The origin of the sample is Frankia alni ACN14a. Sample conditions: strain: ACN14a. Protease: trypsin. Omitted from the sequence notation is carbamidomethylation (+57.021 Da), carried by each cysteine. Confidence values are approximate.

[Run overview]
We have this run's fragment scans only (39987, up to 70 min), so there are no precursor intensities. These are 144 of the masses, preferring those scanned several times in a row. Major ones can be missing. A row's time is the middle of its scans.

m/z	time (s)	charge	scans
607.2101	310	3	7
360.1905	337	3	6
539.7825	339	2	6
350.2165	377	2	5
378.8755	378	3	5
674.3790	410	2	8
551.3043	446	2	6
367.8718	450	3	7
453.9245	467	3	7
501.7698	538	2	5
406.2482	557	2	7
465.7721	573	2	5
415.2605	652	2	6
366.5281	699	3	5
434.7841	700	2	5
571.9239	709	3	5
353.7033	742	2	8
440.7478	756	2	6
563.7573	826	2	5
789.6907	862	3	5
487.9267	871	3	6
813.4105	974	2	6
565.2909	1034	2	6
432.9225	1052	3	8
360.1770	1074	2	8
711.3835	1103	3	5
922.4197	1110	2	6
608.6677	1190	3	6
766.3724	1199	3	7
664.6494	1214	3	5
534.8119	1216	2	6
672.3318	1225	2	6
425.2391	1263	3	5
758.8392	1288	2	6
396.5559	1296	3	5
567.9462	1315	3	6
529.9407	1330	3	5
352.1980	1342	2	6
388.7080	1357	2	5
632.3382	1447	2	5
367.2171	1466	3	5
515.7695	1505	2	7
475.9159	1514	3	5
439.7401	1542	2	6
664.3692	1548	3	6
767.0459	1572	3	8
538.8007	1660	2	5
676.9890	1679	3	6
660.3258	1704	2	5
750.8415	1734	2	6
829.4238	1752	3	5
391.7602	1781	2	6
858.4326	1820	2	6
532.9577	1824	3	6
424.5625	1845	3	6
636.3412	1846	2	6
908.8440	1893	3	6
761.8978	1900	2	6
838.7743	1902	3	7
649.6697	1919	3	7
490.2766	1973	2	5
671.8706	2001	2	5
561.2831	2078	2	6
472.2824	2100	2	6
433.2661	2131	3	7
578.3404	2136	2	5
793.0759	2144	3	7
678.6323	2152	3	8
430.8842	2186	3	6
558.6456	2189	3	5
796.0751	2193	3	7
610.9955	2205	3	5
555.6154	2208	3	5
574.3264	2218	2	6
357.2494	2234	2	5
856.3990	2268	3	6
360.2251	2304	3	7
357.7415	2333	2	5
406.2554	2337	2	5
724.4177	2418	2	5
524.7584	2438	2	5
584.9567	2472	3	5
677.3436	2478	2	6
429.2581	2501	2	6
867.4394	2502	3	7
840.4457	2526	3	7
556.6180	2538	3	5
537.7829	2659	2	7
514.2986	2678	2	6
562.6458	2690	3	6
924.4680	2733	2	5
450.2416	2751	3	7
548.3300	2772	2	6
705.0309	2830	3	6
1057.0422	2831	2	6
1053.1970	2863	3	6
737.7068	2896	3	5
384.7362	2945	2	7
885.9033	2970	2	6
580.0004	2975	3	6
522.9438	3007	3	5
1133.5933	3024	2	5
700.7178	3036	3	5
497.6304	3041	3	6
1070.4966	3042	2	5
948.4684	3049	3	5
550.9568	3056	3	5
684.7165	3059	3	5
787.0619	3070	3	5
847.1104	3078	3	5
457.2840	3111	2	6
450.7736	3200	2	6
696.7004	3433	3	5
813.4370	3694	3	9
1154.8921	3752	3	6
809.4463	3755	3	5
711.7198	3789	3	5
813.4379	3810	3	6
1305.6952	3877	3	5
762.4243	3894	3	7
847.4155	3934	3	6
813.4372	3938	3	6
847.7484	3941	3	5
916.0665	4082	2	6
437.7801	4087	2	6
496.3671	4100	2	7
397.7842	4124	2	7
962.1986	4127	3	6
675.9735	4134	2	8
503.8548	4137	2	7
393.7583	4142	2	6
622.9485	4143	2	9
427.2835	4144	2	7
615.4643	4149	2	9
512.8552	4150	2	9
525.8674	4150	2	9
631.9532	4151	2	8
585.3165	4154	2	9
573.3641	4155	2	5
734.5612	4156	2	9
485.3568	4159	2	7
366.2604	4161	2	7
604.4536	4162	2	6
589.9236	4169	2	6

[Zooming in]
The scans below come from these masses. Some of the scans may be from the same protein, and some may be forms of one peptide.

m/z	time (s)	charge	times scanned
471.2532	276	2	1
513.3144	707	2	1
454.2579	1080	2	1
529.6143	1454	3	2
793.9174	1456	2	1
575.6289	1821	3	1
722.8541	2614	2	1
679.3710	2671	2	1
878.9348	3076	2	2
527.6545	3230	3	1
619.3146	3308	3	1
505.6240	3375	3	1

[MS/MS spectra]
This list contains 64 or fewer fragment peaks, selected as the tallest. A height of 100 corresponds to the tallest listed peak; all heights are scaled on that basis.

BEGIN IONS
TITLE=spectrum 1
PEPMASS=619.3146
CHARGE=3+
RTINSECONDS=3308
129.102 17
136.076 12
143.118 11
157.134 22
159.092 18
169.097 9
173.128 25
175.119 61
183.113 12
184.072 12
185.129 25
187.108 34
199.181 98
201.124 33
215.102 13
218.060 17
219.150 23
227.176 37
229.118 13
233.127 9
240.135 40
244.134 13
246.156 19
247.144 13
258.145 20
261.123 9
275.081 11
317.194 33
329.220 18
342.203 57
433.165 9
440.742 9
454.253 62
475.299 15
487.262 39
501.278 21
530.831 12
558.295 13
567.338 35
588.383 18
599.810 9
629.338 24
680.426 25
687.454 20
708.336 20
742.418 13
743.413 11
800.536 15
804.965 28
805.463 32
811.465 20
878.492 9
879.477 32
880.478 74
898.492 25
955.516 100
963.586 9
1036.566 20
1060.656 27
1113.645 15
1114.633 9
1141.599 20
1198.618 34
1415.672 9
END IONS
Ions assigned: y1 +R at 175.12 | y2 +A at 246.16 | y3 +A at 317.19 | y4 +H at 454.25 | y5 +I at 567.34 | y6 +L at 680.43 | y7 +M at 811.47 | y8 +S at 898.49 | y9 +G at 955.52 | y10 +W at 1141.60 | y11 +G at 1198.62 | y11^2 at 599.81 | y13 +GC at 1415.67 | y13^2 at 708.34 | b2 +LL at 227.18 | b3 +D at 342.20 | y8-H2O at 880.48 | y8-H2O^2 at 440.74 | a2 at 199.18 | internal DV-CO at 187.11 | internal LD-CO at 201.12 | internal DV at 215.10 | internal GC at 218.06 | internal LD at 229.12 | internal GCG at 275.08 | Imm-W at 159.09
Best match: LLDVGCGWGSMLIHAAR
Conf.: 99%
Protein: Cyclopropane-fatty-acyl-phospholipid synthase (cfa, Q0RHH6)

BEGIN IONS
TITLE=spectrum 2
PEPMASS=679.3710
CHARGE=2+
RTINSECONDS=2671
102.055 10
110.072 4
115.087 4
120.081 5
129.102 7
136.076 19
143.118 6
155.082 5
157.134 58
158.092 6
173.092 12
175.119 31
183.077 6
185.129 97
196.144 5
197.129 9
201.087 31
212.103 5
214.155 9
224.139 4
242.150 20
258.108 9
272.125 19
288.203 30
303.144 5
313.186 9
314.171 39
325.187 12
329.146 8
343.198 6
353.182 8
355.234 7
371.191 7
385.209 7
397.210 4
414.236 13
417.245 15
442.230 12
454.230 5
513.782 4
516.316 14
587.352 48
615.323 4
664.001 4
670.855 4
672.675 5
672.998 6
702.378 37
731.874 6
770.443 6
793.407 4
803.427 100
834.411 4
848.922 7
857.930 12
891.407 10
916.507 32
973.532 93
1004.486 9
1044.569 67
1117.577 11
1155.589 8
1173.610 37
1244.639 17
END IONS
Ions assigned: y1 +R at 175.12 | y2 +I at 288.20 | y3 +E at 417.25 | y4 +V at 516.32 | y5 +A at 587.35 | y6 +D at 702.38 | y7 +T at 803.43 | y8 +L at 916.51 | y9 +G at 973.53 | y10 +A at 1044.57 | y11 +E at 1173.61 | y12 +A at 1244.64 | b2 +IA at 185.13 | b3 +E at 314.17 | b4 +A at 385.21 | b5 +G at 442.23 | y1-NH3 at 158.09 | y10-H2O^2 at 513.78 | a2 at 157.13 | a5 at 414.24 | prec-NH3^2 at 670.86 | internal AE-CO at 173.09 | internal AE-H2O at 183.08 | internal AE at 201.09 | internal EAG at 258.11 | internal AEA at 272.13 | internal AEAG at 329.15 | internal AGLT at 343.20 | internal EAGL at 371.19 | Imm-E at 102.06
Best match: IAEAGLTDAVEIR
Conf.: 99%
Protein: Cyclopropane-fatty-acyl-phospholipid synthase (cfa, Q0RHH6)
Probably mixed in: QLILGDNLDTEK (2+), giving b2 at 242.15 | b3 at 355.23 | y8 at 891.41 | y9 at 1004.49 | y10 at 1117.58

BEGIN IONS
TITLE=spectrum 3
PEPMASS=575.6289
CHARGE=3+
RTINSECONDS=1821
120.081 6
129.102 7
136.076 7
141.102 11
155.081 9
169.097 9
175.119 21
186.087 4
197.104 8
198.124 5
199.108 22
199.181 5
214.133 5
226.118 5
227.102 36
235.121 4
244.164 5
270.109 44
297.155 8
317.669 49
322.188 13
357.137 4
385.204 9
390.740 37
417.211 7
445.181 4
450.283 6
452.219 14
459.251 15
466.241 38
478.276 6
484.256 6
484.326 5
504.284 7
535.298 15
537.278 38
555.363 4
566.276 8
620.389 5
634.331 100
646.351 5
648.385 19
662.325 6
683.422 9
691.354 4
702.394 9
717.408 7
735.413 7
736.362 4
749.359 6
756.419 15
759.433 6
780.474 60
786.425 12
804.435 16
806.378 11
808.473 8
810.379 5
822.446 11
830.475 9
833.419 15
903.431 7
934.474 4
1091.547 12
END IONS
Ions assigned: y1 +R at 175.12 | y4 +GAY at 466.24 | y5 +A at 537.28 | y6 +P at 634.33 | y6^2 at 317.67 | y7 +D at 749.36 | y8 +G at 806.38 | y9 +P at 903.43 | y9^2 at 452.22 | b4 at 478.28 | b5 +G at 535.30 | b6 +I at 648.39 | b7 +S at 735.41 | b8 +S at 822.45 | b11 +PGD at 1091.55 | b7-H2O at 717.41 | b8-H2O at 804.44 | a2 at 199.18 | a4 at 450.28 | a6 at 620.39 | internal PA-CO at 141.10 | internal PG at 155.08 | internal PA at 169.10 | internal PAG at 226.12 | internal PGD at 270.11 | internal PAGA at 297.16 | Imm-Y at 136.08
Best match: LLNHGISSPGDPAGAYR
Conf.: 99%
Protein: Cyclopropane-fatty-acyl-phospholipid synthase (cfa, Q0RHH6)
Probably mixed in: AAPEPGAAPLVR (2+), giving y4 at 484.33 | y5 at 555.36 | y7 at 683.42 | y8 at 780.47

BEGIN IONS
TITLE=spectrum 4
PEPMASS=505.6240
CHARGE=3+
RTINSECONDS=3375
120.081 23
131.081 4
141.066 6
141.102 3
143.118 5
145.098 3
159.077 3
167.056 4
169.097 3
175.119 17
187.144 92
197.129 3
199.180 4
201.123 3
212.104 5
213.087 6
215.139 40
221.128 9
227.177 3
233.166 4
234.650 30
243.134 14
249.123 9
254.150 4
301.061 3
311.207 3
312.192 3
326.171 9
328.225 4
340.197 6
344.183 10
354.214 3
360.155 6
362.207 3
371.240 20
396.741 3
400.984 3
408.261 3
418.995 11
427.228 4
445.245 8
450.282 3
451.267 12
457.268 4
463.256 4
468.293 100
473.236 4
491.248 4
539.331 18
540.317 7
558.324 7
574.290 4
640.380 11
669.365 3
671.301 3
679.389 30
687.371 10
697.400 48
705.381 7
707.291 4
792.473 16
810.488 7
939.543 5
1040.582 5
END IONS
Ions assigned: y1 +R at 175.12 | y3 +PV at 371.24 | y4 +P at 468.29 | y4^2 at 234.65 | y5 +A at 539.33 | y6 +T at 640.38 | y7 +G at 697.40 | y8 +I at 810.49 | b2 +TL at 215.14 | b3 +L at 328.23 | b4 +E at 457.27 | b6 +TF at 705.38 | y3-NH3 at 354.21 | y4-H2O at 450.28 | y4-NH3 at 451.27 | y7-H2O at 679.39 | y7-H2O^2 at 340.20 | y8-H2O at 792.47 | y8-H2O^2 at 396.74 | y9-H2O at 939.54 | y10-H2O at 1040.58 | b2-H2O at 197.13 | b6-H2O at 687.37 | a2 at 187.14 | internal GT-CO at 131.08 | internal GT-H2O at 141.07 | internal AP-CO at 141.10 | internal GT at 159.08 | internal AP at 169.10 | internal LL-CO at 199.18 | internal TF-CO at 221.13 | internal LL at 227.18 | internal LE at 243.13 | internal TF at 249.12 | internal LET-H2O at 326.17 | internal LET at 344.18 | internal TFI at 362.21 | internal LETF at 491.25 | Imm-F at 120.08
Best match: TLLETFIGTAPPVR
Conf.: 99%
Protein: Cyclopropane-fatty-acyl-phospholipid synthase (cfa, Q0RHH6)

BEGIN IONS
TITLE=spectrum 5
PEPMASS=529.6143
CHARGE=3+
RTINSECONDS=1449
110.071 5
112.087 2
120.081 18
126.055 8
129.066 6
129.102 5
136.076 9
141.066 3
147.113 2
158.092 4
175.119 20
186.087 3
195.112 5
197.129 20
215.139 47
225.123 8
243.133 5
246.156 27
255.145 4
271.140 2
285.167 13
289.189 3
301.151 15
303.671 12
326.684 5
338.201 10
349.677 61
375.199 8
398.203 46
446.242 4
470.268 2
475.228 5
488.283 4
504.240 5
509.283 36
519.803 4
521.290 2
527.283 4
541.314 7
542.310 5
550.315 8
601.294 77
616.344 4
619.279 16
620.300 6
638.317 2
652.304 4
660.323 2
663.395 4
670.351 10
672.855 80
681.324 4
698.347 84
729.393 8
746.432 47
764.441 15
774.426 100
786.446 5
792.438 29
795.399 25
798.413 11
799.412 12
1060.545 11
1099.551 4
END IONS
Ions assigned: y1 +R at 175.12 | y2 +A at 246.16 | y3 +E at 375.20 | y4 +E at 504.24 | y5 +P at 601.29 | y5^2 at 301.15 | y6 +P at 698.35 | y6^2 at 349.68 | y7 +P at 795.40 | y7^2 at 398.20 | y10 +PPA at 1060.55 | y13^2 +GAR at 672.86 | y14^2 +L at 729.39 | b2 +EL at 243.13 | b8 at 792.44 | y1-NH3 at 158.09 | y6-NH3 at 681.32 | b2-H2O at 225.12 | b5-H2O at 509.28 | b5-H2O^2 at 255.15 | b6-H2O^2 at 303.67 | b8-H2O at 774.43 | a2 at 215.14 | a8 at 764.44 | internal GA at 129.07 | internal PP at 195.11 | internal GAR at 285.17 | Imm-R-NH3 at 112.09
Best match: ELGARPPAPPPEEAR
Conf.: 99%
Protein: Cyclopropane-fatty-acyl-phospholipid synthase (cfa, Q0RHH6)

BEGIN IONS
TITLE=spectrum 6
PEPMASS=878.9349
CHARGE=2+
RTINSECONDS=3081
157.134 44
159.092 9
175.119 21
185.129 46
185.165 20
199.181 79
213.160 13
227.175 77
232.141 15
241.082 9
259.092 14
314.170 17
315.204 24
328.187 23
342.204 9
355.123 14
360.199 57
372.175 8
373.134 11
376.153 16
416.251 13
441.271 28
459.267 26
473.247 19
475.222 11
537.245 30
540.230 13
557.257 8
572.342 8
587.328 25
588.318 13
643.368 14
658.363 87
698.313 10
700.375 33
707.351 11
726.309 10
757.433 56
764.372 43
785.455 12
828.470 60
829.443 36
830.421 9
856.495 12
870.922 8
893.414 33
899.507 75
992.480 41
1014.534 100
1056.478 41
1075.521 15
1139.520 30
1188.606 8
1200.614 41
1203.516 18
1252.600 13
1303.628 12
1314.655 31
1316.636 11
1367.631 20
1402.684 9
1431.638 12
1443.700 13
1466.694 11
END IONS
Ions assigned: y1 +R at 175.12 | y2 +G at 232.14 | y4 +GA at 360.20 | y5 +V at 459.27 | y6 +Q at 587.33 | y7 +A at 658.36 | y8 +V at 757.43 | y9 +A at 828.47 | y10 +A at 899.51 | y11 +D at 1014.53 | y12 +W at 1200.61 | y13 +N at 1314.66 | y14 +E at 1443.70 | b2 +AL at 185.13 | b3 +E at 314.17 | b5 +EN at 557.26 | b5-NH3 at 540.23 | b6-NH3 at 726.31 | a2 at 157.13 | internal EE-H2O at 241.08 | internal EE at 259.09 | internal EEN-H2O at 355.12 | internal LEE at 372.18 | internal EEN at 373.13 | Imm-W at 159.09
Best match: ALEENWDAAVAQVGAGR
Conf.: 99%
Protein: Cyclopropane-fatty-acyl-phospholipid synthase (cfa, Q0RHH6)
Probably mixed in: LIVDLM(ox)YEGGISQM(ox)R (2+), giving b2 at 227.18 | b4 at 441.27 | y4 at 537.25 | y6 at 707.35 | y7 at 764.37 | y8 at 893.41 | y9 at 1056.48 | y10 at 1203.52

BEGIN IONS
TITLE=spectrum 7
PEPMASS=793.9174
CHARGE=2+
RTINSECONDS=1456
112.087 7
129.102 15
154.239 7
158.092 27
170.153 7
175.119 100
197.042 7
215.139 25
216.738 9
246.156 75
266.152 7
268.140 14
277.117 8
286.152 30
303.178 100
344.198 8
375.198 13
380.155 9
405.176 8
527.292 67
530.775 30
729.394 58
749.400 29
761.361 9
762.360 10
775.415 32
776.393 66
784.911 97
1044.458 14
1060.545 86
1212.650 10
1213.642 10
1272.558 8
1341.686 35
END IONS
The same neutral mass as scan 5, at another charge and at about the same time. Recurring here: scan 5's y1, y2, y3, y10 and y14^2.
Ions assigned: y1 +R at 175.12 | y2 +A at 246.16 | y3 +E at 375.20 | y10 at 1060.55 | y10^2 at 530.78 | y14^2 at 729.39 | b5 at 527.29 | b12 at 1212.65 | b13 +E at 1341.69 | y1-NH3 at 158.09 | b8-NH3 at 775.42 | a2 at 215.14 | prec-H2O^2 at 784.91 | internal PPA at 266.15 | Imm-R-NH3 at 112.09
Best match: ELGARPPAPPPEEAR
Conf.: 90%
Protein: Cyclopropane-fatty-acyl-phospholipid synthase (cfa, Q0RHH6)

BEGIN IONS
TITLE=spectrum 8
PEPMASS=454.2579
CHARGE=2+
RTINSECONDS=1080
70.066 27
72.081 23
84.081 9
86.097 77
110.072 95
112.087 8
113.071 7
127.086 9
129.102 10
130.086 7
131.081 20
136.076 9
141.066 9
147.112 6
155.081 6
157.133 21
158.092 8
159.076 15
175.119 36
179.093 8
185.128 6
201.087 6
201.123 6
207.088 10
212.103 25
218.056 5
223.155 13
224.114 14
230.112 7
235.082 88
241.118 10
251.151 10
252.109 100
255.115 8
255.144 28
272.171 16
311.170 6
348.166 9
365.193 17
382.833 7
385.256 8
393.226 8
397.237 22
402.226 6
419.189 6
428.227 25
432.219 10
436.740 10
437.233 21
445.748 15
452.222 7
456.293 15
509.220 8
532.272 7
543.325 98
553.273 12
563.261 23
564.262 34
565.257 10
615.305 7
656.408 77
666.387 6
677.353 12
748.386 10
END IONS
Ions assigned: y1 +R at 175.12 | y2 +P at 272.17 | y3 +L at 385.26 | y4 +A at 456.29 | y5 +S at 543.33 | y6 +L at 656.41 | y7^2 +H at 397.24 | b2 +NH at 252.11 | b3 +L at 365.19 | b4 +S at 452.22 | y1-NH3 at 158.09 | y2-NH3 at 255.14 | b2-NH3 at 235.08 | b3-NH3 at 348.17 | a2 at 224.11 | prec-NH3^2 at 445.75 | internal SA-CO at 131.08 | internal SA-H2O at 141.07 | internal AL-CO at 157.13 | internal SA at 159.08 | internal AL at 185.13 | internal LS at 201.12 | internal HL-CO at 223.16 | internal HL at 251.15 | Imm-P at 70.07 | Imm-L/I at 86.10 | Imm-H at 110.07 | Imm-R-NH3 at 112.09
Best match: NHLSALPR
Conf.: 99%
Protein: Cyclopropane-fatty-acyl-phospholipid synthase (cfa, Q0RHH6)

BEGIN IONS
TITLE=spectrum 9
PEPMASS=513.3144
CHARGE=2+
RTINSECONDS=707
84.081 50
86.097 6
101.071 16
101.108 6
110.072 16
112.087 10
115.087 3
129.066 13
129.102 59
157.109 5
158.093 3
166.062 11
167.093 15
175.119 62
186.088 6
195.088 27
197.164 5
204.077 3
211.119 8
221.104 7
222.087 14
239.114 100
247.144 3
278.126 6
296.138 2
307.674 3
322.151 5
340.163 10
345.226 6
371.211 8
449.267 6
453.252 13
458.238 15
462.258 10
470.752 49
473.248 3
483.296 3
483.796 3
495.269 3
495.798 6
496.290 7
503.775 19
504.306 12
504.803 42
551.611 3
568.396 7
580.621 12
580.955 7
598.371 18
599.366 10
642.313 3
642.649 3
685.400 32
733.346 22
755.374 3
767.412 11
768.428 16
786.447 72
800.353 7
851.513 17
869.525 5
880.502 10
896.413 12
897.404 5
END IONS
Ions assigned: y1 +R at 175.12 | y4 +PGE at 458.24 | y5^2 +R at 307.67 | y8^2 +LGL at 449.27 | b5 at 568.40 | b8 +PGE at 851.51 | y1-H2O at 157.11 | y1-NH3 at 158.09 | y7-NH3 at 767.41 | y8-NH3 at 880.50 | a1 at 101.11 | prec-H2O^2 at 504.31 | prec-NH3^2 at 504.80 | Imm-K-NH3 at 84.08 | Imm-L/I at 86.10 | Imm-R-NH3 at 112.09
Best match: KLGLRPGER
Conf.: 70%
Protein: Cyclopropane-fatty-acyl-phospholipid synthase (cfa, Q0RHH6), if the peptide is right
Probably mixed in: THTSPVQVR (2+), giving b2 at 239.11 | b3 at 340.16 | y5 at 598.37 | y6 at 685.40 | y7 at 786.45

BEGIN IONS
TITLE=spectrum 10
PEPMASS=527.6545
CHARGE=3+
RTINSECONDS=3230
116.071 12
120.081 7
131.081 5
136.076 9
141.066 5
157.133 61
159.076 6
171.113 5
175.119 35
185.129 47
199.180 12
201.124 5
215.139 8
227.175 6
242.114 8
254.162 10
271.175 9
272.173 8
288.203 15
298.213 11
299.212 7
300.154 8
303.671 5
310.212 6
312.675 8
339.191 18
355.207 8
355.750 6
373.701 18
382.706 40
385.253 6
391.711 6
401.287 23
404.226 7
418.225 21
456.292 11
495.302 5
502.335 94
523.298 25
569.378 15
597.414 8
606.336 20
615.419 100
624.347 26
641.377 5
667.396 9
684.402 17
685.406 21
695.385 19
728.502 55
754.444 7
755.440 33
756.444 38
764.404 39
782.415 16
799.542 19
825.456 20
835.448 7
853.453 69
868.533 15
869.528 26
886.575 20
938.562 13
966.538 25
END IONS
Ions assigned: y1 +R at 175.12 | y2 +L at 288.20 | y3 +L at 401.29 | y4 +T at 502.34 | y5 +L at 615.42 | y6 +L at 728.50 | y7 +A at 799.54 | y8 +S at 886.58 | b2 +RP at 254.16 | b3 +T at 355.21 | b5 +PA at 523.30 | b6 +T at 624.35 | b6^2 at 312.68 | b7 +A at 695.39 | b8 +S at 782.42 | b8^2 at 391.71 | b9 +A at 853.45 | b10 +L at 966.54 | y2-NH3 at 271.18 | y5-H2O at 597.41 | y6-H2O^2 at 355.75 | b6-H2O at 606.34 | b6-H2O^2 at 303.67 | b7-H2O^2 at 339.19 | b8-H2O at 764.40 | b8-H2O^2 at 382.71 | b9-H2O at 835.45 | b9-H2O^2 at 418.23 | a5 at 495.30 | a9 at 825.46 | internal AS-CO at 131.08 | internal AS-H2O at 141.07 | internal AL-CO at 157.13 | internal AS at 159.08 | internal AL at 185.13 | internal LL-CO at 199.18 | internal LT at 215.14 | internal LL at 227.18 | internal ALL at 298.21
Best match: RPTPATASALLTLLR
Conf.: 99%
Protein: Cyclopropane-fatty-acyl-phospholipid synthase (cfa, Q0RHH6)

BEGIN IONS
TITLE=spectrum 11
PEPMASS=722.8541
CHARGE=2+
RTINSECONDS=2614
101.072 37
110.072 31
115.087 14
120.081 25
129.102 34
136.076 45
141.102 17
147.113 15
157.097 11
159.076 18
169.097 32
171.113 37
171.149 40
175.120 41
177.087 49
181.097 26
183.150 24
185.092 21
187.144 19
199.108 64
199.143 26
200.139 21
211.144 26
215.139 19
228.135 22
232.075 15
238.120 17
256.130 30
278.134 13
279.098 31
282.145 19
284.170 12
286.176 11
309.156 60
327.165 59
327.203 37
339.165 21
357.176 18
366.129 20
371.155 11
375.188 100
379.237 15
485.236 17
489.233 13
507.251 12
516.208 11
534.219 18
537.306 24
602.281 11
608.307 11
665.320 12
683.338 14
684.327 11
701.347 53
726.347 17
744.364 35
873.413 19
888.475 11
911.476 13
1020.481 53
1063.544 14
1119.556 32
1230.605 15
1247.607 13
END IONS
Ions assigned: y2 +TG at 177.09 | y3 +T at 278.13 | y4 +P at 375.19 | y7 +PTQ at 701.35 | y9 +PL at 911.48 | b2 +YD at 279.10 | b3 +S at 366.13 | b5 +PA at 534.22 | b7 +PL at 744.36 | y2-H2O at 159.08 | y4-H2O at 357.18 | y5-H2O at 485.24 | y7-H2O at 683.34 | y7-NH3 at 684.33 | b5-H2O at 516.21 | b7-H2O at 726.35 | internal SPA-H2O at 238.12 | internal SPA at 256.13 | internal PTQ-H2O at 309.16 | internal PTQ at 327.17 | internal DSPA at 371.16 | internal PAPL at 379.24 | internal PLPTQ at 537.31 | Imm-Q at 101.07 | Imm-Y at 136.08
Best match: YDSPAPLPTQPTTG
Conf.: 99%
Protein: Cyclopropane-fatty-acyl-phospholipid synthase (cfa, Q0RHH6)

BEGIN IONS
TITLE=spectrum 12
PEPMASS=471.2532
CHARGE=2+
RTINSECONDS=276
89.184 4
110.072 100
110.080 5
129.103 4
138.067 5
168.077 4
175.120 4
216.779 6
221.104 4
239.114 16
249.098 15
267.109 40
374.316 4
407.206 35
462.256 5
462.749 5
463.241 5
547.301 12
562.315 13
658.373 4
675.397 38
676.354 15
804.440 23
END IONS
Ions assigned: y3 +CRK at 463.24 | y4 +V at 562.32 | y5 +L at 675.40 | y6 +E at 804.44 | b2 +HE at 267.11 | y1-H2O at 129.10 | y5-NH3 at 658.37 | b2-H2O at 249.10 | a2 at 239.11 | Imm-H at 110.07
Best match: HELVCRK
Conf.: 99%
Protein: Cyclopropane-fatty-acyl-phospholipid synthase (cfa, Q0RHH6)

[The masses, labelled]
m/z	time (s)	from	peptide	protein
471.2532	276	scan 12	HELVCRK	cfa
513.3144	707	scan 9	KLGLRPGER (uncertain)	cfa, if the peptide is right
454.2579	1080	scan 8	NHLSALPR	cfa
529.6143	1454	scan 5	ELGARPPAPPPEEAR	cfa
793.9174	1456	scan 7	ELGARPPAPPPEEAR	cfa
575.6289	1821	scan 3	LLNHGISSPGDPAGAYR	cfa
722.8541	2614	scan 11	YDSPAPLPTQPTTG	cfa
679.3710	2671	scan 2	IAEAGLTDAVEIR	cfa
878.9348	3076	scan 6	ALEENWDAAVAQVGAGR	cfa
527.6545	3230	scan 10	RPTPATASALLTLLR	cfa
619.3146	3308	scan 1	LLDVGCGWGSMLIHAAR	cfa
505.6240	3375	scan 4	TLLETFIGTAPPVR	cfa

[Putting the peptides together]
- Scans 1, 2, 3, 4, 5, 6, 7, 8, 10, 11 and 12: 10 peptides of Cyclopropane-fatty-acyl-phospholipid synthase (cfa, Q0RHH6). These scans cover residues 34-47, 107-144, 200-206, 215-231, 254-266, 312-328, 392-408 and 451-464 of its 464 residues. Scan 9 may belong here too.